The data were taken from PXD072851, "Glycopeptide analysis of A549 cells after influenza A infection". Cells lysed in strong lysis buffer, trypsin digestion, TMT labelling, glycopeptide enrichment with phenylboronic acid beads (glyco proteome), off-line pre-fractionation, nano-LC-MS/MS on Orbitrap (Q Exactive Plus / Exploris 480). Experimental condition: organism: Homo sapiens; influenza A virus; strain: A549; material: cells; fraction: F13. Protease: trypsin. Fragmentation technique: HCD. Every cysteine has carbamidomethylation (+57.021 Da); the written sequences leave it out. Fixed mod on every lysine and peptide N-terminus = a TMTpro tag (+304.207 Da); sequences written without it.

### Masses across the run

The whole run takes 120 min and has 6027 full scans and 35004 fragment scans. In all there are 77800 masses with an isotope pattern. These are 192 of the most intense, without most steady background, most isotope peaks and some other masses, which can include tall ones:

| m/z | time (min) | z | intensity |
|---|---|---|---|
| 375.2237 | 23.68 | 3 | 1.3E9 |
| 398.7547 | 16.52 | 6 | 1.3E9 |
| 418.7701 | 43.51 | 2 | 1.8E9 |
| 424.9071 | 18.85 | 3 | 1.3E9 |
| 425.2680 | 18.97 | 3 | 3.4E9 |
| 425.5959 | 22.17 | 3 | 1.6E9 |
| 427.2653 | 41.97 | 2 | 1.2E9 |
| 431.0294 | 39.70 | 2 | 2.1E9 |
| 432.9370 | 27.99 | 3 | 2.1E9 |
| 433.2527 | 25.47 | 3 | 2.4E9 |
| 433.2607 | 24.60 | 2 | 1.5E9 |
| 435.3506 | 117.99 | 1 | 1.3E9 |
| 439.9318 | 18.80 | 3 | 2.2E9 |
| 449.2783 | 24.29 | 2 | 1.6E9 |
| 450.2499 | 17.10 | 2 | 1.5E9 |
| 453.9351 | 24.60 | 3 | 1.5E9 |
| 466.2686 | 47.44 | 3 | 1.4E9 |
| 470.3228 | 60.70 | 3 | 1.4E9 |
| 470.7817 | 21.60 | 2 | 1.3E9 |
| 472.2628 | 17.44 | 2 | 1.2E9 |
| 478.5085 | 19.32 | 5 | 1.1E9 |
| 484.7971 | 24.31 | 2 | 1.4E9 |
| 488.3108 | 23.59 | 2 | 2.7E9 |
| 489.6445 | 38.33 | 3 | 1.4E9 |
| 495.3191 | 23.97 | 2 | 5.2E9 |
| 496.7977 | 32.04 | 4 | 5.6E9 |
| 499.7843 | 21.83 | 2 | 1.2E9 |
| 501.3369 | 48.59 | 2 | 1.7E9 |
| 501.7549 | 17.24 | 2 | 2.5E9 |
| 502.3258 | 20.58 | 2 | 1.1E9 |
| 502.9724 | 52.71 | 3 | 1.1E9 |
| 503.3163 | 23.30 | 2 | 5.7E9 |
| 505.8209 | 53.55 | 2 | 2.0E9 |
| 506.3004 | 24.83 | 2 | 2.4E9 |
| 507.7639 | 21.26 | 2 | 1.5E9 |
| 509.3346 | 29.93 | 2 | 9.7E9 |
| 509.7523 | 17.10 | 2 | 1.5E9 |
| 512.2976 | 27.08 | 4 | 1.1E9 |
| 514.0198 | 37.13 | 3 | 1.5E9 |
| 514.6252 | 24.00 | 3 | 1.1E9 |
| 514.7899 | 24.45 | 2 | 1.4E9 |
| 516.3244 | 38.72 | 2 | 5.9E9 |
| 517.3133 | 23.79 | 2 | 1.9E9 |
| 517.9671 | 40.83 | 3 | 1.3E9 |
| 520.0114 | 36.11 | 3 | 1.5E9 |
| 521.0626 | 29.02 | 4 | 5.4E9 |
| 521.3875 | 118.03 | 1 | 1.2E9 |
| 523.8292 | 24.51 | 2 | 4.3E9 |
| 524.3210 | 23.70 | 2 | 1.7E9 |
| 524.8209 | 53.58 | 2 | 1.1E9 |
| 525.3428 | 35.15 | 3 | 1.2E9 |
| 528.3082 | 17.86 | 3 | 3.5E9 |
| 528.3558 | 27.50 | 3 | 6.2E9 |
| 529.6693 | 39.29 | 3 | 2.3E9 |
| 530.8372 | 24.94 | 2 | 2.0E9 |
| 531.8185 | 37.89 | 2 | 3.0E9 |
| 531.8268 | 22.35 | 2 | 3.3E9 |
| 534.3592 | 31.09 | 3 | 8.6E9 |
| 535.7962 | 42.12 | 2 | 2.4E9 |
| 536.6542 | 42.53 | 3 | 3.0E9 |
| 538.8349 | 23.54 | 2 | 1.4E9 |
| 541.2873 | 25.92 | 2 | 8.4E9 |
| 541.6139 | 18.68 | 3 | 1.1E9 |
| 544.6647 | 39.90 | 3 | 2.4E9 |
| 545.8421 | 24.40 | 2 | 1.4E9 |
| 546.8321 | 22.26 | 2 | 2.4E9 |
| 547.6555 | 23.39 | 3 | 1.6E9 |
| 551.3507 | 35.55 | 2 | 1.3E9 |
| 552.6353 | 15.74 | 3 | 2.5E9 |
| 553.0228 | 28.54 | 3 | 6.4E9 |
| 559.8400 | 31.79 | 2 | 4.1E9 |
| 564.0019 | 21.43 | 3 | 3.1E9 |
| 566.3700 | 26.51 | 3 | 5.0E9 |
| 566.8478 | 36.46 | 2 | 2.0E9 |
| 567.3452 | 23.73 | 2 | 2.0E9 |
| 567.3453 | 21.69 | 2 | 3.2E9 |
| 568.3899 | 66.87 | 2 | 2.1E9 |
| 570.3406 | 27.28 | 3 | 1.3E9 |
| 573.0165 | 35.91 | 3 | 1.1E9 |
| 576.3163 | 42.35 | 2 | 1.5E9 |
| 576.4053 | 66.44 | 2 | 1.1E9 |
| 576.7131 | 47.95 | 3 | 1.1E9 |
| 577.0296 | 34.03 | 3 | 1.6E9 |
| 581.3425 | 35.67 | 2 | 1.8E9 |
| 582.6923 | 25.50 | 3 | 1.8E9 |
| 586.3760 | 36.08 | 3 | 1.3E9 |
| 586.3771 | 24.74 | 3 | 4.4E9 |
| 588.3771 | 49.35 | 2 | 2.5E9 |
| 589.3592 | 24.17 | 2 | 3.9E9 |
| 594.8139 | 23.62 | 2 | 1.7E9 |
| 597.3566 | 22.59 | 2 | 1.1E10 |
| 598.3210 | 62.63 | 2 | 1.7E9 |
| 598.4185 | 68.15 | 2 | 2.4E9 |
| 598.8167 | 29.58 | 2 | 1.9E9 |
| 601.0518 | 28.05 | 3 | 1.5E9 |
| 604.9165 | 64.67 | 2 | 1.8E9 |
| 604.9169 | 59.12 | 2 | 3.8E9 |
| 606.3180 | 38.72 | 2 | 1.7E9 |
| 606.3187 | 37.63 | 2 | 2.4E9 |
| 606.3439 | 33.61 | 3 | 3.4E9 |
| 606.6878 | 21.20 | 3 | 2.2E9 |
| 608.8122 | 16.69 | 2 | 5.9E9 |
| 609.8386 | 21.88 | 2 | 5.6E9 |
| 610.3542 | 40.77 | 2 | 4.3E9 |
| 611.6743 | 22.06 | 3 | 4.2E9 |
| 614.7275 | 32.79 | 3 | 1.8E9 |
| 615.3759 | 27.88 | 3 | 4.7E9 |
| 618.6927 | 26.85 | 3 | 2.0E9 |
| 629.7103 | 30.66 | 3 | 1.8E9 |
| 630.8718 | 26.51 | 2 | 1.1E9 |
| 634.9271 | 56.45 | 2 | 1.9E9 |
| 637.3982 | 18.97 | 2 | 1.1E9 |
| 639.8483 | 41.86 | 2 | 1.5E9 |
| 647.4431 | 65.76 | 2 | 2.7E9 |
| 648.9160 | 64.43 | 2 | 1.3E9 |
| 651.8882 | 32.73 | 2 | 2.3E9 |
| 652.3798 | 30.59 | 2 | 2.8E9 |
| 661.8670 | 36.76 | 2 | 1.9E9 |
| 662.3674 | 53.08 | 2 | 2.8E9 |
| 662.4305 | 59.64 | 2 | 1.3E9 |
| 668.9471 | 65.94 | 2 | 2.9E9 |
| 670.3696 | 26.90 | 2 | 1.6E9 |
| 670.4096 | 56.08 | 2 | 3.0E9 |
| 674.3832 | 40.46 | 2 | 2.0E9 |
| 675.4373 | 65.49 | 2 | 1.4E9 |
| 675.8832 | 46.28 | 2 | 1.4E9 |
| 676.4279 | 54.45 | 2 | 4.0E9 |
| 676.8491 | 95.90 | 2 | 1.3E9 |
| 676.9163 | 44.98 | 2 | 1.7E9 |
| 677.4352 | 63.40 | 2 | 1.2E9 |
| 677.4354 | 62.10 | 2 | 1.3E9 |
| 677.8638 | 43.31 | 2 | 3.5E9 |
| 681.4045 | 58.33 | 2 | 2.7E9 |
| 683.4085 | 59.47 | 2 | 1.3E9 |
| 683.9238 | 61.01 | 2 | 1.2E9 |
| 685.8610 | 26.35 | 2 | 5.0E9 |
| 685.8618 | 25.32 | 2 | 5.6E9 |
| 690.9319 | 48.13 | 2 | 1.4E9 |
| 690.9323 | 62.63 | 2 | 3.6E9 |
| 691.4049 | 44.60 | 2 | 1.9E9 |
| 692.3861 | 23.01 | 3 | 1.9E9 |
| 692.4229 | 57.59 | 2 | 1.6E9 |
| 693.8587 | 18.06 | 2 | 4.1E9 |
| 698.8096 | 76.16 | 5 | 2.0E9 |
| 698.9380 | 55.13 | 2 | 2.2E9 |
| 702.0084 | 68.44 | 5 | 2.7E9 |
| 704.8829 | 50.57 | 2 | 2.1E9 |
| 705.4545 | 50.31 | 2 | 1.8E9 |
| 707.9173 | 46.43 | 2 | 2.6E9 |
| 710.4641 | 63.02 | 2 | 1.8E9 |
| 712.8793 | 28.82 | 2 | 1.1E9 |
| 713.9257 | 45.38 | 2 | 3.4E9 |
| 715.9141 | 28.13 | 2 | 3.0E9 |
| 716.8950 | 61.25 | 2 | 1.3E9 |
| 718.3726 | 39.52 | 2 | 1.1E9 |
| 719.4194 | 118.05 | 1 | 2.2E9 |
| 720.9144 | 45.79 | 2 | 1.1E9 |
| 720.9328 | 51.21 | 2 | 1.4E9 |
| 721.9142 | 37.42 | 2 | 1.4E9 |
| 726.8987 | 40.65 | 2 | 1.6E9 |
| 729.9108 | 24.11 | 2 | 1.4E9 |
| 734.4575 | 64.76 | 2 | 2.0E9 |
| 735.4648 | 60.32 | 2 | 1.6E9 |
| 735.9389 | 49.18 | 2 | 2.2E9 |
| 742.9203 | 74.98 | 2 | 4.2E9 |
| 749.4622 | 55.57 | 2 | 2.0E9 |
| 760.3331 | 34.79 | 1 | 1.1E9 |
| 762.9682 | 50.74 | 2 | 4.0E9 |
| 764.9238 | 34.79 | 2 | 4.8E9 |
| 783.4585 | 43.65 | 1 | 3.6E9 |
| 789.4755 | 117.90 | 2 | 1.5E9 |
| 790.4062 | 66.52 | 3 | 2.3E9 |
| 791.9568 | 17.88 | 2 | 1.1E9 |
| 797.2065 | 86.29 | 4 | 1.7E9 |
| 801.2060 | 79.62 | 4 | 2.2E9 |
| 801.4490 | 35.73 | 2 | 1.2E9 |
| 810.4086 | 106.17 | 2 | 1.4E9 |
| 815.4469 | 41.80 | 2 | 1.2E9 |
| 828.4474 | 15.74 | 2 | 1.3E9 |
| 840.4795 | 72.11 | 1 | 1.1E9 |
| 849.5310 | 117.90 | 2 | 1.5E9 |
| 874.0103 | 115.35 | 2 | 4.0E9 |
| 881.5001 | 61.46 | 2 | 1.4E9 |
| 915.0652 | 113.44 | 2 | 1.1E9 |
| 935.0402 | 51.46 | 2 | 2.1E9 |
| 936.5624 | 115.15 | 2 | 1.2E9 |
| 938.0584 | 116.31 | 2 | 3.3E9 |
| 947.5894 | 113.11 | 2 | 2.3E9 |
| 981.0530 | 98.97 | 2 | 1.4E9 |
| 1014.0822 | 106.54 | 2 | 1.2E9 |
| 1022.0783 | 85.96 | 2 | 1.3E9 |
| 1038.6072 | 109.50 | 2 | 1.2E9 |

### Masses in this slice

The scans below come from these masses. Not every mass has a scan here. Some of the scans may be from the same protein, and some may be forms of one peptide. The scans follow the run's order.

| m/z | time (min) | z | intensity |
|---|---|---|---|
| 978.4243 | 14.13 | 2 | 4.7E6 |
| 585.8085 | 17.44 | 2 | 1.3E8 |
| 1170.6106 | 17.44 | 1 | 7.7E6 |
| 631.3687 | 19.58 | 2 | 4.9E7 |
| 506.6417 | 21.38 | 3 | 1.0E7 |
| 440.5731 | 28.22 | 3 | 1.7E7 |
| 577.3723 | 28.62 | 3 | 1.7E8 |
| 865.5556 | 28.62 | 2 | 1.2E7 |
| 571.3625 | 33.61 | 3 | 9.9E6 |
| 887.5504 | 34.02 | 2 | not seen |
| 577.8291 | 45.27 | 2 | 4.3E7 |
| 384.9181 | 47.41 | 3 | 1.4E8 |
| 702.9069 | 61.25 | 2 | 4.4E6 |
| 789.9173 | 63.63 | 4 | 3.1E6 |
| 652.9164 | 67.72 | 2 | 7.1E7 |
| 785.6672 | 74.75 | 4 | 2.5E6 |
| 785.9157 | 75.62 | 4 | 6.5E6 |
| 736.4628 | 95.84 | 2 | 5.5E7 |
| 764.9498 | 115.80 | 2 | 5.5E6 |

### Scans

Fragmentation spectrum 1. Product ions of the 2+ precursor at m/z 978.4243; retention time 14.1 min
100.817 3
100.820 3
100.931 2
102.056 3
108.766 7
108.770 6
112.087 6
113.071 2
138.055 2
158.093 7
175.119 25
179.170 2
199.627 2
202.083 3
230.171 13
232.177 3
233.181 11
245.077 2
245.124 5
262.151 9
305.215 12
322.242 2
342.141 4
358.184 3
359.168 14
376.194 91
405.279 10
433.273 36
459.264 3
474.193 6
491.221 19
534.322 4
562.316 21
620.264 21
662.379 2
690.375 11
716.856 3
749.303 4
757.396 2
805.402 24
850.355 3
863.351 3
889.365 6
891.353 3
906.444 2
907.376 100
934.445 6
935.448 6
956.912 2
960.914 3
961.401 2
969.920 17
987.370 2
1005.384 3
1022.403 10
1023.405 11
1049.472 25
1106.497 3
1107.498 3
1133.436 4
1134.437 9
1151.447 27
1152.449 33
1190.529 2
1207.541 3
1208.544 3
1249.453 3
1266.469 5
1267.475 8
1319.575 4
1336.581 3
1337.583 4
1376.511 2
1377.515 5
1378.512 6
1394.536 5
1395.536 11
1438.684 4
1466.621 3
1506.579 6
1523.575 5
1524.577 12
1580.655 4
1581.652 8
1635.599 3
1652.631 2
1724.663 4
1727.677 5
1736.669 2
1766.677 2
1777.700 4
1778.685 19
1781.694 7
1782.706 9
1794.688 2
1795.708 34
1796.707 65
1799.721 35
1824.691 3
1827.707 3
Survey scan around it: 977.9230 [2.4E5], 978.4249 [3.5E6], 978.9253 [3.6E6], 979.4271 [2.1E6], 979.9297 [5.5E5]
Interpretation: QEQDEDGTEEDNSR, very strong, 99%
Peak identities:
- y1, 175.119
- y2, 262.151
- y3, 376.194
- y4, 491.221
- y5, 620.264
- y6, 749.303
- y7, 850.355
- y8, 907.376
- y9, 1022.403
- y10, 1151.447
- y11, 1266.469
- y12, 1394.536
- y13, 1523.575
- b1, 433.273
- b2, 562.316
- b3, 690.375
- b4, 805.402
- b5, 934.445
- b6, 1049.472
- b7, 1106.497
- b8, 1207.541
- b9, 1336.581
- b11, 1580.655
- y1-NH3, 158.093
- y2-NH3, 245.124
- y3-H2O, 358.184
- y3-NH3, 359.168
- y4-NH3, 474.193
- y8-H2O, 889.365
- y9-NH3, 1005.384
- y10-H2O, 1133.436
- y11-NH3, 1249.453
- y12-H2O, 1376.511
- y12-NH3, 1377.515
- a1, 405.279
- a2, 534.322
- a3, 662.379
- a5, 906.444
- prec-NH3++, 969.920
- internal NS, 202.083
- internal DE, 245.077
- imm. E, 102.056
- imm. R-NH3, 112.087
- tag ion, 305.215
- b5 M+1, 935.448
- y9 M+1, 1023.405
- b7 M+1, 1107.498
- y10 M+1, 1152.449
- b8 M+1, 1208.544
- b9 M+1, 1337.583
- y12-NH3 M+1, 1378.512

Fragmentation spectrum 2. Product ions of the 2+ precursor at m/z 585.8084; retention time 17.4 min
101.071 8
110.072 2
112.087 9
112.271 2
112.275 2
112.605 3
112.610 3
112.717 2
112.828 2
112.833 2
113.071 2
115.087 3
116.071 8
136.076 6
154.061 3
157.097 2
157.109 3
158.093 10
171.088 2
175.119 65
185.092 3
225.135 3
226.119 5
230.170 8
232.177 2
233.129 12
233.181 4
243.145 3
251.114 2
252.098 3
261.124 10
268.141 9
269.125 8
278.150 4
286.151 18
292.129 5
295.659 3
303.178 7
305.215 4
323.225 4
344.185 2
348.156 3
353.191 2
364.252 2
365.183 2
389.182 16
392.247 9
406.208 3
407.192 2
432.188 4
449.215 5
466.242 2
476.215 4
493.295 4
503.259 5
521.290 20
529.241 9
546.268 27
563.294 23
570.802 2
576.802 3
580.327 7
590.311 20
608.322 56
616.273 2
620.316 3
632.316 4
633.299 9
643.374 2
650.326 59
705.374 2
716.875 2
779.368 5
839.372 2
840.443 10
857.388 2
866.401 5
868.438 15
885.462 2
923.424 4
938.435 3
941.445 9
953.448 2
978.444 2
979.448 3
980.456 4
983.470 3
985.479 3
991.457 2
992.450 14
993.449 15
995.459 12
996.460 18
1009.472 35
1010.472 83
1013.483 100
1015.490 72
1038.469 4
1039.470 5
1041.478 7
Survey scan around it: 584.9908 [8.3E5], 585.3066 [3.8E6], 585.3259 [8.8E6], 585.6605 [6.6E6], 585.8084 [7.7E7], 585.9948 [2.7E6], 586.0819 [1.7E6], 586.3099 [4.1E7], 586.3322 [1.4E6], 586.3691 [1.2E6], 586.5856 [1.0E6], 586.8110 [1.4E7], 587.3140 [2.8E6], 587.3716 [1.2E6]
Interpretation: SESPYQR, very strong, 99%
Peak identities:
- y1, 175.119
- y2, 303.178
- y3, 466.242
- y4, 563.294
- y5, 650.326
- y6, 779.368
- b1, 392.247
- b2, 521.290
- b3, 608.322
- b4, 705.374
- b5, 868.438
- y1-H2O, 157.109
- y1-NH3, 158.093
- y2-NH3, 286.151
- y3-NH3, 449.215
- y4-NH3, 546.268
- y5-H2O, 632.316
- y5-NH3, 633.299
- b3-H2O, 590.311
- a1, 364.252
- a2, 493.295
- a3, 580.327
- a5, 840.443
- prec-H2O++, 576.802
- internal SPY, 348.156
- internal PYQ, 389.182
- internal SPYQ, 476.215
- imm. Q, 101.071
- imm. R-NH3, 112.087
- imm. Y, 136.076
- tag ion, 305.215

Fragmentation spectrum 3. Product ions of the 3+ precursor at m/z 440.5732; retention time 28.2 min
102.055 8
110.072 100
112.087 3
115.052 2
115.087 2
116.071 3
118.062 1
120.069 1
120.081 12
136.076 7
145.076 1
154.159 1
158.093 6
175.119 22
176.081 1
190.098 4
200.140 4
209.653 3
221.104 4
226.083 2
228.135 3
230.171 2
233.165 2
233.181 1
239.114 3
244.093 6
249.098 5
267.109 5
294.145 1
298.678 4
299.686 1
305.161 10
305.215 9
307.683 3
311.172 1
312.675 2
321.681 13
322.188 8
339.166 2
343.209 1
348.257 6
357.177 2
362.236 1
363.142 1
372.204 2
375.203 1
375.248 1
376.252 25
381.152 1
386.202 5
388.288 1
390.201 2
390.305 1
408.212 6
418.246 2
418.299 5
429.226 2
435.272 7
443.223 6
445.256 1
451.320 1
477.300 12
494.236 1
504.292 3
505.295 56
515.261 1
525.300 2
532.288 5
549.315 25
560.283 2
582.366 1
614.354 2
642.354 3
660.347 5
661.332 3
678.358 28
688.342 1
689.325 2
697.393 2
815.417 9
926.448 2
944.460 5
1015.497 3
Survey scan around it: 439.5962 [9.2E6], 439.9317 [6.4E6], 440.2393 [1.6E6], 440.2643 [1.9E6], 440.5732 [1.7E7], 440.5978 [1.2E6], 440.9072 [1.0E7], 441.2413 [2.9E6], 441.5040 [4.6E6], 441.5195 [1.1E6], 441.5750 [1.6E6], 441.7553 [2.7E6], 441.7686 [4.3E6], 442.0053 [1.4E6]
Interpretation: AEHENLFR, very strong, 99%
Peak identities:
- y1, 175.119
- y2, 322.188
- y3, 435.272
- y4, 549.315
- y5, 678.358
- y6, 815.417
- y6++, 408.212
- y7, 944.460
- b1, 376.252
- b2, 505.295
- b3, 642.354
- b3++, 321.681
- b4++, 386.202
- b5++, 443.223
- y1-NH3, 158.093
- y2-NH3, 305.161
- y3-NH3, 418.246
- y4-NH3, 532.288
- y5-H2O, 660.347
- y5-NH3, 661.332
- y7-H2O, 926.448
- b3-H2O++, 312.675
- a1, 348.257
- a2, 477.300
- a3, 614.354
- internal NL-CO, 200.140
- internal EN-H2O, 226.083
- internal NL, 228.135
- internal EH-CO, 239.114
- internal EN, 244.093
- internal EH-H2O, 249.098
- internal EH, 267.109
- internal ENL-H2O, 339.166
- internal ENL, 357.177
- internal HEN-H2O, 363.142
- internal NLF, 375.203
- internal HEN, 381.152
- internal HENL, 494.236
- imm. E, 102.055
- imm. H, 110.072
- imm. R-NH3, 112.087
- imm. F, 120.081
- tag ion, 305.215

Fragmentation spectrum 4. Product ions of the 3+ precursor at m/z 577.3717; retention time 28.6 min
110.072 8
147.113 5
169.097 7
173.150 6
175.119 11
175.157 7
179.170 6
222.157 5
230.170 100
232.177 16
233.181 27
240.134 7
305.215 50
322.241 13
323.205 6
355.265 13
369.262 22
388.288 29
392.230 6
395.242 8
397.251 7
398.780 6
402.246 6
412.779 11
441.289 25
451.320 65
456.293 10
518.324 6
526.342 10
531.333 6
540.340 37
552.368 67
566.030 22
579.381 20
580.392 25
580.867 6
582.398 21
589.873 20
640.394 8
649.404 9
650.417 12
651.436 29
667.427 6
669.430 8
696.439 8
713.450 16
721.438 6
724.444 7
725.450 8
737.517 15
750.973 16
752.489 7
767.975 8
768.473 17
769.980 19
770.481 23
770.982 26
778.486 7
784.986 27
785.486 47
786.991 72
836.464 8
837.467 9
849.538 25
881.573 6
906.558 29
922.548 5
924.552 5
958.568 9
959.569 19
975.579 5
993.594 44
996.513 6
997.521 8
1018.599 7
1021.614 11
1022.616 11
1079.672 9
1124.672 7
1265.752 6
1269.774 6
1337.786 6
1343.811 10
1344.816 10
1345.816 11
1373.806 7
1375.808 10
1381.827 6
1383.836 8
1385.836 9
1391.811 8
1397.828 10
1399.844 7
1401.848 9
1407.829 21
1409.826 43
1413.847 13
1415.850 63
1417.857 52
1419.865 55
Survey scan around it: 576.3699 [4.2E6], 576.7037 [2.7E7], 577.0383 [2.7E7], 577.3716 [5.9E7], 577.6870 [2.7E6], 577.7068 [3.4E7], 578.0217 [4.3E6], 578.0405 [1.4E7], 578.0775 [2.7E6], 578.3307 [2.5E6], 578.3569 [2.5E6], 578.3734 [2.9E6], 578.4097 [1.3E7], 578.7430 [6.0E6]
Interpretation: KSGPTVTK, very strong, 99%
Peak identities:
- y1, 451.320
- y2, 552.368
- y3, 651.436
- y4, 752.489
- y5, 849.538
- y6, 906.558
- y7, 993.594
- b1, 737.517
- b1++, 369.262
- b2++, 412.779
- b3, 881.573
- b3++, 441.289
- b5, 1079.672
- b5++, 540.340
- b6++, 589.873
- b7++, 640.394
- y7-H2O, 975.579
- b5-H2O++, 531.333
- b6-H2O++, 580.867
- tag ion, 305.215

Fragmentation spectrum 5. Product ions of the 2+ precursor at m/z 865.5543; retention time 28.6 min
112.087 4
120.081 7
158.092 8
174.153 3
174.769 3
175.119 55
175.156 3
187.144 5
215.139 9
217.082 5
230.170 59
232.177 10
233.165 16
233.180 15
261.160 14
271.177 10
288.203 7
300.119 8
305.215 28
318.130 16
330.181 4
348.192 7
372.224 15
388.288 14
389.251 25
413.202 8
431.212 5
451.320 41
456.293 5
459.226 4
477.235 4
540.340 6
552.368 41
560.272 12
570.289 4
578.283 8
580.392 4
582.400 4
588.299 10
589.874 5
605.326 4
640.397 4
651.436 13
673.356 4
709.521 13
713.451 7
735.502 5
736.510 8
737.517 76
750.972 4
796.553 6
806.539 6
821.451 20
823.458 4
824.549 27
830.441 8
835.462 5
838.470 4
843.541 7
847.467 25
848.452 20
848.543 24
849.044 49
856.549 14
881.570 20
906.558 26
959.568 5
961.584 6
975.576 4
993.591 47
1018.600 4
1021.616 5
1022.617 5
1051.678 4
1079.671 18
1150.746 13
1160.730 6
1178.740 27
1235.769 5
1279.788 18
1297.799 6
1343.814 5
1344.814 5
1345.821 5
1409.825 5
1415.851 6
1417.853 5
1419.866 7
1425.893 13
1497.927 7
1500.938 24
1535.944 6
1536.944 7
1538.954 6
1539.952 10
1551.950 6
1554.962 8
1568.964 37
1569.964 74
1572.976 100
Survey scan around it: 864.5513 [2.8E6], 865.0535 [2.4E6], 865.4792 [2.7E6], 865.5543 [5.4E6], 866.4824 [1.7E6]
Same neutral mass as scan 4, in a different charge state and at about the same time. Shared peaks include scan 4's b5++, b6++, b7++, y1, y2, y3, y6 and y7.
Interpretation: KSGPTVTK, strong, 95%
Peak identities:
- y1, 451.320
- y2, 552.368
- y3, 651.436
- y6, 906.558
- y7, 993.591
- b1, 737.517
- b2, 824.549
- b3, 881.570
- b5, 1079.671
- b5++, 540.340
- b6, 1178.740
- b6++, 589.874
- b7, 1279.788
- b7++, 640.397
- y7-H2O, 975.576
- b2-H2O, 806.539
- b6-H2O, 1160.730
- a1, 709.521
- a2, 796.553
- a5, 1051.678
- a6, 1150.746
- prec-H2O++, 856.549
- tag ion, 305.215

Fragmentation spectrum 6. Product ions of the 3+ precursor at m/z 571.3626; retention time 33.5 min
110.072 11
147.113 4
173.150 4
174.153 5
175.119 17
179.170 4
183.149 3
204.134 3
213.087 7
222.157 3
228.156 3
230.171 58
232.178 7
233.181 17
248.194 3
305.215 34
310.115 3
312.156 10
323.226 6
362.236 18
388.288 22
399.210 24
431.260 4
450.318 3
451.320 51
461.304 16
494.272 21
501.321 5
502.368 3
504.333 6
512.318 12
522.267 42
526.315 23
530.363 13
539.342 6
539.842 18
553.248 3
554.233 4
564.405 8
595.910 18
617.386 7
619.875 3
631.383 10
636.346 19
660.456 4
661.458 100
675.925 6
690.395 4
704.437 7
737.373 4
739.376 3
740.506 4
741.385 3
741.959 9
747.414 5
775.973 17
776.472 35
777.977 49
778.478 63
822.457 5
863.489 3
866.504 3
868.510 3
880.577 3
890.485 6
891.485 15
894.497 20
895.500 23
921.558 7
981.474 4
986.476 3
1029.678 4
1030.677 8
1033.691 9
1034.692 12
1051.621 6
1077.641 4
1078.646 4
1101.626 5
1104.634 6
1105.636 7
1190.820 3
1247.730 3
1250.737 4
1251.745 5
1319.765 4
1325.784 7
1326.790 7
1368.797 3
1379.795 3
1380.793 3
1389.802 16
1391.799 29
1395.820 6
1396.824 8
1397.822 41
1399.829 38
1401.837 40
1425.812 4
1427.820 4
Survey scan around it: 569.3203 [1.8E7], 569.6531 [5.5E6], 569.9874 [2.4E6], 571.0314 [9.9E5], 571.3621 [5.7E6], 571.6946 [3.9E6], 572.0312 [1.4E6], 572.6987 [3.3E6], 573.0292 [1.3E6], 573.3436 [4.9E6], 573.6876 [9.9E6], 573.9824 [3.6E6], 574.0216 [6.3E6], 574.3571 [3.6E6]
Interpretation: GCPKPIK, strong, 95%
Peak identities:
- y1, 451.320
- y2, 564.405
- y3, 661.458
- y5, 1190.820
- y5++, 595.910
- y6++, 675.925
- b1, 362.236
- b2, 522.267
- b4, 1051.621
- b4++, 526.315
- b6++, 631.383
- a2, 494.272
- internal CPK, 690.395
- tag ion, 305.215

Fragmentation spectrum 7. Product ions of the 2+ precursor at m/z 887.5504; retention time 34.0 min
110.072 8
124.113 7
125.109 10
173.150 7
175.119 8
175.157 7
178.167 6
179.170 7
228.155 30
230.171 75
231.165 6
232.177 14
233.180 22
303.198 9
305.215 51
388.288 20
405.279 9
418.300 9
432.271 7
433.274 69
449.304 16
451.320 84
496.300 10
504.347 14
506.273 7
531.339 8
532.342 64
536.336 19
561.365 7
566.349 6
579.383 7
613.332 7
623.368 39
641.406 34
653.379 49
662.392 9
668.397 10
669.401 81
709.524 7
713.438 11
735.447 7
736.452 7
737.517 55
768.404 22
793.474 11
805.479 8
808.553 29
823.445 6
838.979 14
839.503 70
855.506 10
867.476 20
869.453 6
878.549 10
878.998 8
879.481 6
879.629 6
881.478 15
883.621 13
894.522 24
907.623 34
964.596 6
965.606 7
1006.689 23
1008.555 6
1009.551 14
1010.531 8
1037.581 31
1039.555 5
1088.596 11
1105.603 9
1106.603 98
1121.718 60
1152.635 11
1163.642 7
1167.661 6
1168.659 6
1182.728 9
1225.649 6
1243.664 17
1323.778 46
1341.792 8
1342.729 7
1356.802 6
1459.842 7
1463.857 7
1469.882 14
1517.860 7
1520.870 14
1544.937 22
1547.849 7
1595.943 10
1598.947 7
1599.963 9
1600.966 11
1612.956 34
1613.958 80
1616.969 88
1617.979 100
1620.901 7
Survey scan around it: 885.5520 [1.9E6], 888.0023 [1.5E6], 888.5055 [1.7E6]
Interpretation: KAVVDSDK, very strong, 99%
Peak identities:
- y1, 451.320
- y2, 566.349
- y3, 653.379
- y4, 768.404
- y5, 867.476
- y7, 1037.581
- b1, 737.517
- b2, 808.553
- b3, 907.623
- b4, 1006.689
- b5, 1121.718
- b5++, 561.365
- b7, 1323.778
- b7++, 662.392
- a1, 709.524
- a3, 879.629
- prec-H2O++, 878.549
- tag ion, 305.215

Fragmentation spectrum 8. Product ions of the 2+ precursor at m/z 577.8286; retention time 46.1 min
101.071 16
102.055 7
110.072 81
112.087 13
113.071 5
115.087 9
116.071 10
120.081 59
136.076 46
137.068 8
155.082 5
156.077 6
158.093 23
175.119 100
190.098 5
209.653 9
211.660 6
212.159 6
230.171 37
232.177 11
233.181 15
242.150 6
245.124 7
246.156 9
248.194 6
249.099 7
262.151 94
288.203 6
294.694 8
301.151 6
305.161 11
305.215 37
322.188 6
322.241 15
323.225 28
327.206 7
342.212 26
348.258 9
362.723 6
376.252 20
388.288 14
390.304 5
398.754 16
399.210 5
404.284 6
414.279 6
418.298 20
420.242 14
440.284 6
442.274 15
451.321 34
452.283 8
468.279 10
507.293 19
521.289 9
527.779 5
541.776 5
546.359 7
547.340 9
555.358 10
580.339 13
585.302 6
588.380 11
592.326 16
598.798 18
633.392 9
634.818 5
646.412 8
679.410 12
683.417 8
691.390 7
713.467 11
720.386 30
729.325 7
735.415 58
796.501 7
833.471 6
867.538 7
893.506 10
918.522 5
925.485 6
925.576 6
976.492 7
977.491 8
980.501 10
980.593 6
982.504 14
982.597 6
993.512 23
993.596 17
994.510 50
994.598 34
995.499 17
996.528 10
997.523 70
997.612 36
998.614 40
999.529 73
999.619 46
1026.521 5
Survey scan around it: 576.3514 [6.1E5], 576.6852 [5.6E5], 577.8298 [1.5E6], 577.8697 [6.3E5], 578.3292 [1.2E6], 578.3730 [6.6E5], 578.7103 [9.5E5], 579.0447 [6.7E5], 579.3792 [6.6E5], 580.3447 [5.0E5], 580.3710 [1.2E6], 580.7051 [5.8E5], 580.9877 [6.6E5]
Interpretation: DTAQIFR, strong, 95%
Peak identities:
- y1, 175.119
- y2, 322.188
- y6, 735.415
- b1, 420.242
- b2, 521.289
- b3, 592.326
- b4, 720.386
- b5, 833.471
- y1-NH3, 158.093
- y2-NH3, 305.161
- imm. Q, 101.071
- imm. R-NH3, 112.087
- imm. F, 120.081
- tag ion, 305.215

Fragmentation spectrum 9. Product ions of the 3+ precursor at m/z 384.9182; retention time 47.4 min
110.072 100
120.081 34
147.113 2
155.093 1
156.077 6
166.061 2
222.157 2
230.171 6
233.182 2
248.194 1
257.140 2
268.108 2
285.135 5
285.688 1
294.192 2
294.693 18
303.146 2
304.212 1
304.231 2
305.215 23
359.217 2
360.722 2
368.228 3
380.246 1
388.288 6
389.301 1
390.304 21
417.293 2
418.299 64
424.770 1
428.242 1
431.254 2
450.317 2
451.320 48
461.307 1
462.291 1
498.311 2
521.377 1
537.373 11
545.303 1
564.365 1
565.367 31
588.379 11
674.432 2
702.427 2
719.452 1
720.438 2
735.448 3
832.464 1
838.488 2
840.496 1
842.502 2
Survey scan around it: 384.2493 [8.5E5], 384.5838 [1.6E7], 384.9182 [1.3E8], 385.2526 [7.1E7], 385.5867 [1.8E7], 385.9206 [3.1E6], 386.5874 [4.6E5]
Interpretation: unidentified

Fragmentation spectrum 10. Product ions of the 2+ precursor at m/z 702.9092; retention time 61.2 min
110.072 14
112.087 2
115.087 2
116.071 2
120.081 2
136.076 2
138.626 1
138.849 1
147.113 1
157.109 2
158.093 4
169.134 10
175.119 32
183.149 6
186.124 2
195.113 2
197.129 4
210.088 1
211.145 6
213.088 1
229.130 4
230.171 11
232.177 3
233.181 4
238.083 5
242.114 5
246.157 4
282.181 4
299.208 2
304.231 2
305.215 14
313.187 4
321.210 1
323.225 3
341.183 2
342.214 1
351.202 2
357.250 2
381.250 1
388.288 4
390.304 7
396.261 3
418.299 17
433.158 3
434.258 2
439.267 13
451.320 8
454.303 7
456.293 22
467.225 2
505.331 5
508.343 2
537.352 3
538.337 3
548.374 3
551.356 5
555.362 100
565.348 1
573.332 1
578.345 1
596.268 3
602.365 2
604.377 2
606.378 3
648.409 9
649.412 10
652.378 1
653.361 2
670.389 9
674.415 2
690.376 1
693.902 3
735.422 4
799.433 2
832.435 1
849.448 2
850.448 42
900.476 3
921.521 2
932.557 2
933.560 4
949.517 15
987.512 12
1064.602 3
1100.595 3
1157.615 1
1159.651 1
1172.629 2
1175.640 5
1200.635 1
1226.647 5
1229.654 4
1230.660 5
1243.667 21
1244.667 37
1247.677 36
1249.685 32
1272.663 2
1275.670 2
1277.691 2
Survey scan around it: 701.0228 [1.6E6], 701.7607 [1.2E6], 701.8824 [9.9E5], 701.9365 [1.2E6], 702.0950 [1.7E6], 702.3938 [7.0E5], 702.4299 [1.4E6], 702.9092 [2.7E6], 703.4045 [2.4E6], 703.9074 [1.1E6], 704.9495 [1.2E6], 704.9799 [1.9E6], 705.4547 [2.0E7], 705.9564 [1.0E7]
Interpretation: LSTEDVPLAR, very strong, 99%
Peak identities:
- y1, 175.119
- y2, 246.157
- y4, 456.293
- y5, 555.362
- y6, 670.389
- y7, 799.433
- y8, 900.476
- y9, 987.512
- b1, 418.299
- b2, 505.331
- b3, 606.378
- b4, 735.422
- b5, 850.448
- b6, 949.517
- b8, 1159.651
- y1-H2O, 157.109
- y1-NH3, 158.093
- y2-NH3, 229.130
- y3-NH3, 342.214
- y4-NH3, 439.267
- y5-NH3, 538.337
- y6-H2O, 652.378
- y6-NH3, 653.361
- b5-H2O, 832.435
- a1, 390.304
- a6, 921.521
- prec-H2O++, 693.902
- internal VP-CO, 169.134
- internal PL-CO, 183.149
- internal VP, 197.129
- internal PL, 211.145
- internal PLA, 282.181
- internal VPLA, 381.250
- internal STED, 433.158
- imm. R-NH3, 112.087
- tag ion, 305.215

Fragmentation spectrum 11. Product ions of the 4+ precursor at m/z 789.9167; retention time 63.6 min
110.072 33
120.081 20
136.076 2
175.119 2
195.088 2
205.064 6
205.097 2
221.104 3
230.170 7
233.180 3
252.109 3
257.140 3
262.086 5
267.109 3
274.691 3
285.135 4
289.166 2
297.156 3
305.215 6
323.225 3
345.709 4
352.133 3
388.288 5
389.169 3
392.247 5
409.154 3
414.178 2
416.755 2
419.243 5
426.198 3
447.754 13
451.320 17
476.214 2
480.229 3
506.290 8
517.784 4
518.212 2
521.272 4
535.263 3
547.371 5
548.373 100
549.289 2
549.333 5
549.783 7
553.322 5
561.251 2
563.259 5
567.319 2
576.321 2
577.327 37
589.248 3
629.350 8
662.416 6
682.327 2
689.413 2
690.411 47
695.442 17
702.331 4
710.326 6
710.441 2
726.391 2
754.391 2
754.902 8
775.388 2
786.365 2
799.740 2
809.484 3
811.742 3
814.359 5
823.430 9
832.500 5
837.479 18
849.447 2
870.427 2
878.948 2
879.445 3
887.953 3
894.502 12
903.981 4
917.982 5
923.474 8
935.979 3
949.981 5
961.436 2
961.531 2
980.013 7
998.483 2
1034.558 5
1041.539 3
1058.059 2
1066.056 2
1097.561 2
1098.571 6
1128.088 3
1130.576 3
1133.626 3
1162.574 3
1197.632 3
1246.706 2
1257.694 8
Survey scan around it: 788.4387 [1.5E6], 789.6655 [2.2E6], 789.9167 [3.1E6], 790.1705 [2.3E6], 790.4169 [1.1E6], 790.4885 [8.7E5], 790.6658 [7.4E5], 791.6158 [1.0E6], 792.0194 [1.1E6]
Interpretation: SNAIFGM(ox)GVLAEHGGHPAQEHFPK via the M+1 peak, very strong, 99%
Peak identities:
- y1, 451.320
- y2, 548.373
- y2++, 274.691
- y3, 695.442
- y4, 832.500
- y4++, 416.755
- y8, 1257.694
- y8++, 629.350
- y10++, 726.391
- y11++, 754.902
- y12++, 823.430
- y12+++, 549.289
- y13++, 887.953
- y14++, 923.474
- y15++, 980.013
- y17++, 1058.059
- b1, 392.247
- b2, 506.290
- b3, 577.327
- b4, 690.411
- b5, 837.479
- b6, 894.502
- b7, 1041.539
- b9, 1197.632
- b16++, 949.981
- b20++, 1162.574
- b20+++, 775.388
- y13-H2O++, 878.948
- y13-NH3++, 879.445
- b8-CH4SO, 1034.558
- b9-CH4SO, 1133.626
- b10-CH4SO, 1246.706
- a3, 549.333
- a4, 662.416
- a5, 809.484
- internal HG, 195.088
- internal GM(ox), 205.064
- internal FG, 205.097
- internal HGG, 252.109
- internal HF-CO, 257.140
- internal GM(ox)G, 262.086
- internal EH, 267.109
- internal HF, 285.135
- internal PAQ, 297.156
- internal FGM(ox), 352.133
- internal HGGH, 389.169
- internal FGM(ox)G, 409.154
- internal EHF, 414.178
- internal PAQE, 426.198
- internal PAQEH, 563.259
- internal PAQEHF, 710.326
- imm. H, 110.072
- imm. F, 120.081
- tag ion, 305.215

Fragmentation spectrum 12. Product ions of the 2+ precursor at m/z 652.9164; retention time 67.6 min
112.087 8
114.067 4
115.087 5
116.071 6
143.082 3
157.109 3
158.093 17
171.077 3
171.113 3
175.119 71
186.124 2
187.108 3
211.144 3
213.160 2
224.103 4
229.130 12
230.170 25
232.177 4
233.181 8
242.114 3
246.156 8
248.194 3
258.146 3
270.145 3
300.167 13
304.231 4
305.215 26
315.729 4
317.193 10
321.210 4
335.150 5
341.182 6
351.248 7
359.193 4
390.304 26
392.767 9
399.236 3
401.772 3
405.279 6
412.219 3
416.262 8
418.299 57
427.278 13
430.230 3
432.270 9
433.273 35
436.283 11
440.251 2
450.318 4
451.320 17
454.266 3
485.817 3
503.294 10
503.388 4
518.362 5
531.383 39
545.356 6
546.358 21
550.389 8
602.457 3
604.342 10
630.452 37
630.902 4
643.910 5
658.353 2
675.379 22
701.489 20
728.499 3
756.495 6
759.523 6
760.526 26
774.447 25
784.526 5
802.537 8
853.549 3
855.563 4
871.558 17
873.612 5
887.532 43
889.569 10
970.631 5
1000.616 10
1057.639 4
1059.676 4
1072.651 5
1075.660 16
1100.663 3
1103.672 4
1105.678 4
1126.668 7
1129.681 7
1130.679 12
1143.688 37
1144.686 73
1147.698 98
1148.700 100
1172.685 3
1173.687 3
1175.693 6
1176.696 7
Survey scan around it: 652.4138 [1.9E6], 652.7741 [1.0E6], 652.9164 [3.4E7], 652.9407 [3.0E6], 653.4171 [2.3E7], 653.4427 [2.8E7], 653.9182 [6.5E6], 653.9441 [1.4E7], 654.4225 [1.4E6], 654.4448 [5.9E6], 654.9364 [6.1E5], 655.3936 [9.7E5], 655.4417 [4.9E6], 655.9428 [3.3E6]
Interpretation: LLVATSVAAR, very strong, 99%
Peak identities:
- y1, 175.119
- y2, 246.156
- y3, 317.193
- y4, 416.262
- y5, 503.294
- y6, 604.342
- y7, 675.379
- y8, 774.447
- y9, 887.532
- b1, 418.299
- b2, 531.383
- b3, 630.452
- b4, 701.489
- b5, 802.537
- b6, 889.569
- b8, 1059.676
- y1-H2O, 157.109
- y1-NH3, 158.093
- y2-NH3, 229.130
- y3-NH3, 300.167
- y4-NH3, 399.236
- y7-NH3, 658.353
- b5-H2O, 784.526
- b6-H2O, 871.558
- b7-H2O, 970.631
- a1, 390.304
- a2, 503.388
- a3, 602.457
- prec-H2O++, 643.910
- internal SVA, 258.146
- internal VATS, 359.193
- imm. R-NH3, 112.087
- tag ion, 305.215

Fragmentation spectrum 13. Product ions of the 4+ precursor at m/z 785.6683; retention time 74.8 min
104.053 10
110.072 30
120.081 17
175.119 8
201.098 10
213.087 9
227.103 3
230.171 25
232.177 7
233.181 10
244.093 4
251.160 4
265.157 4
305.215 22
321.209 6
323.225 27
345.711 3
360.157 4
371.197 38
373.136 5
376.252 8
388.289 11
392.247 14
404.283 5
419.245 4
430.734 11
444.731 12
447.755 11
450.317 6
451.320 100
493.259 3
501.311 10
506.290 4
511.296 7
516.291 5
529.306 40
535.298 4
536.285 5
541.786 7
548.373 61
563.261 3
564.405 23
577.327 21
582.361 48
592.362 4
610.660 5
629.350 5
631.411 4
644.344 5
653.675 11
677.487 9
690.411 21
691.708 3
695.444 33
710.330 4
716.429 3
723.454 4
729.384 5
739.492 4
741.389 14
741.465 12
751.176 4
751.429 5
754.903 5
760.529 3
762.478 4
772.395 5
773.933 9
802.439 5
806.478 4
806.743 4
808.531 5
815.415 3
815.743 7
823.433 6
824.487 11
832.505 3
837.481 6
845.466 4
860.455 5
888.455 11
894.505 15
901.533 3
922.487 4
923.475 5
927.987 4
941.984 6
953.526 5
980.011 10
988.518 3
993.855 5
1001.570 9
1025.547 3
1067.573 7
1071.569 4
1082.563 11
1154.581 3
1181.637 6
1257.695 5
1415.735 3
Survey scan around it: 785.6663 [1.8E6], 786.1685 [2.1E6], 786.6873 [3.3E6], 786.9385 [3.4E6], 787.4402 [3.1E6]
Interpretation: SNAIFGMGVLAEHGGHPAQEHFPK, very strong, 99%
Peak identities:
- y1, 451.320
- y2, 548.373
- y3, 695.444
- y4, 832.505
- y8, 1257.695
- y8++, 629.350
- y11++, 754.903
- y12++, 823.433
- y14++, 923.475
- y15++, 980.011
- y15+++, 653.675
- b1, 392.247
- b2, 506.290
- b3, 577.327
- b4, 690.411
- b5, 837.481
- b6, 894.505
- b7, 1025.547
- b8, 1082.563
- b9, 1181.637
- b16++, 941.984
- b20++, 1154.581
- b21+++, 815.743
- internal PAQEH, 563.261
- internal PAQEHF, 710.330
- imm. M, 104.053
- imm. H, 110.072
- imm. F, 120.081
- tag ion, 305.215

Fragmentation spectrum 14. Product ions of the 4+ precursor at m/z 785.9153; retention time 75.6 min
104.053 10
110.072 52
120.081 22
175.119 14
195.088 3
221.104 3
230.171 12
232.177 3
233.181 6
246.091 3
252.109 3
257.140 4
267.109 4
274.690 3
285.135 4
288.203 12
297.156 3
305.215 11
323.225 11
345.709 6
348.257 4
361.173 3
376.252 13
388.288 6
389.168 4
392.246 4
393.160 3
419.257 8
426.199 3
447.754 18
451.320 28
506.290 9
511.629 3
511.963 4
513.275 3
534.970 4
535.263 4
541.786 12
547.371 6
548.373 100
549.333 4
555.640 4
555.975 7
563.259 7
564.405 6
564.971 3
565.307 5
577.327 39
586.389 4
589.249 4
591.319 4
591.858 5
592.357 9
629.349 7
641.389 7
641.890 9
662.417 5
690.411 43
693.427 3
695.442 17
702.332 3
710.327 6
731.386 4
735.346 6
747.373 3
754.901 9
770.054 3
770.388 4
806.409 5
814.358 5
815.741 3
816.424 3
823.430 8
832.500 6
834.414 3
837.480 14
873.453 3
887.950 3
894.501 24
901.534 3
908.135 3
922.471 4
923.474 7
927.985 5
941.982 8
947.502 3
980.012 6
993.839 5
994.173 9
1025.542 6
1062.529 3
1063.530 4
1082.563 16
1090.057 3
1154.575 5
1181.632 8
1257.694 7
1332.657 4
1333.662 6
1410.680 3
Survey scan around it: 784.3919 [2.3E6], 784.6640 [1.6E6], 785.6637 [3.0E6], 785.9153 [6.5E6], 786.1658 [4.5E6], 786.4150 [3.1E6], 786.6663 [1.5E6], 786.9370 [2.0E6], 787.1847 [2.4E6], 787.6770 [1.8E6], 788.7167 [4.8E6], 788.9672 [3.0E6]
Interpretation: SNAIFGMGVLAEHGGHPAQEHFPK via the M+1 peak, very strong, 99%
Peak identities:
- y1, 451.320
- y2, 548.373
- y2++, 274.690
- y3, 695.442
- y4, 832.500
- y8, 1257.694
- y8++, 629.349
- y11++, 754.901
- y12++, 823.430
- y13++, 887.950
- y14++, 923.474
- y15++, 980.012
- b1, 392.246
- b2, 506.290
- b3, 577.327
- b4, 690.411
- b5, 837.480
- b6, 894.501
- b7, 1025.542
- b8, 1082.563
- b9, 1181.632
- b13++, 816.424
- b15++, 873.453
- b16++, 941.982
- b19++, 1090.057
- b20++, 1154.575
- b20+++, 770.054
- b21+++, 815.741
- a3, 549.333
- a4, 662.417
- internal HG, 195.088
- internal GMG, 246.091
- internal HGG, 252.109
- internal HF-CO, 257.140
- internal EH, 267.109
- internal HF, 285.135
- internal PAQ, 297.156
- internal HGGH, 389.168
- internal FGMG, 393.160
- internal PAQE, 426.199
- internal PAQEH, 563.259
- internal PAQEHF, 710.327
- imm. M, 104.053
- imm. H, 110.072
- imm. F, 120.081
- tag ion, 305.215
- b20+++ M+1, 770.388

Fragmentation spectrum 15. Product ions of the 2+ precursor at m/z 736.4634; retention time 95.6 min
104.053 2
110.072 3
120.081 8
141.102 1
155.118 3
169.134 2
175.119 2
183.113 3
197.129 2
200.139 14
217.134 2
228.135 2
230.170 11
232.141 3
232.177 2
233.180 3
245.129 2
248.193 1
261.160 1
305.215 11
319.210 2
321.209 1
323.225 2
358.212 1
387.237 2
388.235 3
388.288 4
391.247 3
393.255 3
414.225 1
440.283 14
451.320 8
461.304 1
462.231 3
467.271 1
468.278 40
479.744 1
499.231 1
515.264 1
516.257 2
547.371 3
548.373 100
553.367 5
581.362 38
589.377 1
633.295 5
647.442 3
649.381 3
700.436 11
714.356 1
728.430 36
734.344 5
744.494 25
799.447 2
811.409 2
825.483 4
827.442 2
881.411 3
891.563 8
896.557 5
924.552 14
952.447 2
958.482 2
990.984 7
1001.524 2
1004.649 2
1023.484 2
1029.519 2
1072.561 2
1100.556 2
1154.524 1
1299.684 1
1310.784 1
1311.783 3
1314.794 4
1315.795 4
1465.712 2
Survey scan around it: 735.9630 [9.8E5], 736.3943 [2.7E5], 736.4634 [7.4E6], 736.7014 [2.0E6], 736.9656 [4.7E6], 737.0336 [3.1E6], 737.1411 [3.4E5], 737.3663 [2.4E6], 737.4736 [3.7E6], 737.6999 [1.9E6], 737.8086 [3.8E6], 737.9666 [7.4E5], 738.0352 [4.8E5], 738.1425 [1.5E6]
Interpretation: YLFPVPK, very strong, 99%
Peak identities:
- y1, 451.320
- y2, 548.373
- y3, 647.442
- y4, 744.494
- y5, 891.563
- y6, 1004.649
- b1, 468.278
- b2, 581.362
- b3, 728.430
- b4, 825.483
- b5, 924.552
- a1, 440.283
- a2, 553.367
- a3, 700.436
- a5, 896.557
- internal PV-CO, 169.134
- internal PV, 197.129
- internal FP-CO, 217.134
- internal FP, 245.129
- internal LF, 261.160
- internal LFP, 358.212
- imm. F, 120.081
- tag ion, 305.215

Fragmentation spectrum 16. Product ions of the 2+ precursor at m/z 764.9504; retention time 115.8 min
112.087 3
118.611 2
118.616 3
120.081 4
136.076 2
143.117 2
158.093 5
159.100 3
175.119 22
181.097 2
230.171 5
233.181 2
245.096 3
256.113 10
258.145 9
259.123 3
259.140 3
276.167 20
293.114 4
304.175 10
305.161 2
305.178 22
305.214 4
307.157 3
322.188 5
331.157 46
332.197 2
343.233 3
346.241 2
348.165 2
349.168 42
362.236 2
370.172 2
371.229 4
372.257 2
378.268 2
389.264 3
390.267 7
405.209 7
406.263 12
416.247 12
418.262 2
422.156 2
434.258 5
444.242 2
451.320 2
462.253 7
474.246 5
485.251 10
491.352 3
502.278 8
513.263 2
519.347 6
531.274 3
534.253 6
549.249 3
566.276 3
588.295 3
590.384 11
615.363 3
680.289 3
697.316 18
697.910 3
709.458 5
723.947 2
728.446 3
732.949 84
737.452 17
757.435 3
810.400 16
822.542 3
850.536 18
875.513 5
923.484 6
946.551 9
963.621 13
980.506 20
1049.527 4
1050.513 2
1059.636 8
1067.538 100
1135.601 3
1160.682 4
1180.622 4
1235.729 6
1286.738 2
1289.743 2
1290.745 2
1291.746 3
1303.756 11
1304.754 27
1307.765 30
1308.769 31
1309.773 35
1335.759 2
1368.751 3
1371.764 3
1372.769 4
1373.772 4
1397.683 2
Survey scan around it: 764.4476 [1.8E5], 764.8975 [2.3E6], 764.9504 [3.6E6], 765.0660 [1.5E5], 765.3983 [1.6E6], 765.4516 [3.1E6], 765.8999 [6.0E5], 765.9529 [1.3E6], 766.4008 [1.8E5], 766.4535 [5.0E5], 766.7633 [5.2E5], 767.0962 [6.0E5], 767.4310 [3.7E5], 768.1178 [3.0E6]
Interpretation: TIAFLLPM(ox)FR, strong, 90%
Peak identities:
- y1, 175.119
- y2, 322.188
- y4, 566.276
- b1, 406.263
- b2, 519.347
- b3, 590.384
- b4, 737.452
- b5, 850.536
- b6, 963.621
- y1-NH3, 158.093
- y2-H2O, 304.175
- y2-NH3, 305.161
- y4-CH4SO, 502.278
- y4-NH3, 549.249
- y5-CH4SO, 615.363
- y6-CH4SO, 728.446
- y7-CH4SO, 875.513
- y8-CH4SO, 946.551
- y9-CH4SO, 1059.636
- a1, 378.268
- a2, 491.352
- a4, 709.458
- a5, 822.542
- prec-CH4SO++, 732.949
- imm. R-NH3, 112.087
- imm. F, 120.081
- tag ion, 305.214

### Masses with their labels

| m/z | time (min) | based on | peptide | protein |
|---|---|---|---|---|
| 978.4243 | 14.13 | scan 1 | QEQDEDGTEEDNSR | PARD3 |
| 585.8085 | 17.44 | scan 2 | SESPYQR | IPO4 |
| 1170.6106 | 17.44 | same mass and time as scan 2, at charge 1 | SESPYQR | IPO4 |
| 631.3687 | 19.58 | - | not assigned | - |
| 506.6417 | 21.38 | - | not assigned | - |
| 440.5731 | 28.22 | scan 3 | AEHENLFR | PARD3 |
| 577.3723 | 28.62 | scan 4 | KSGPTVTK | DDX46 |
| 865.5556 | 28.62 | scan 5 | KSGPTVTK | DDX46 |
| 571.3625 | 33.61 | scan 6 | GCPKPIK | DDX46 |
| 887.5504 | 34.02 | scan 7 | KAVVDSDK | DDX46 |
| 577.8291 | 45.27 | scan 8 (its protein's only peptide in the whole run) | DTAQIFR | HLA-E (rests on one peptide) |
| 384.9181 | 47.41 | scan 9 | not assigned | - |
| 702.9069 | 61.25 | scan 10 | LSTEDVPLAR | IPO4 |
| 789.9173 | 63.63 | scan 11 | SNAIFGM(ox)GVLAEHGGHPAQEHFPK via the M+1 peak | IPO4 |
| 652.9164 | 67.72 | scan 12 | LLVATSVAAR | DDX46 |
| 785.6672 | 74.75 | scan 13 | SNAIFGMGVLAEHGGHPAQEHFPK | IPO4 |
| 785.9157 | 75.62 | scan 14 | SNAIFGMGVLAEHGGHPAQEHFPK via the M+1 peak | IPO4 |
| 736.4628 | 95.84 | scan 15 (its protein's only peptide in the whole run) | YLFPVPK | IMP4 (rests on one peptide) |
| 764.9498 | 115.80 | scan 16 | TIAFLLPM(ox)FR | DDX46 |

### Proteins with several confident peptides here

- Scans 1 and 3: 2 peptides of Partitioning defective 3 homolog (PARD3, Q8TEW0). These scans cover residues 236-249 and 312-319 of its 1356 residues.
- Scans 2, 10, 11, 13 and 14: 3 peptides of Importin-4 (IPO4, Q8TEX9). These scans cover residues 191-200, 363-369 and 917-940 of its 1081 residues.
- Scans 4, 5, 6, 7, 12 and 16: 5 peptides of Probable ATP-dependent RNA helicase DDX46 (DDX46, Q7L014). These scans cover residues 256-263, 272-279, 366-372, 423-432 and 672-681 of its 1031 residues.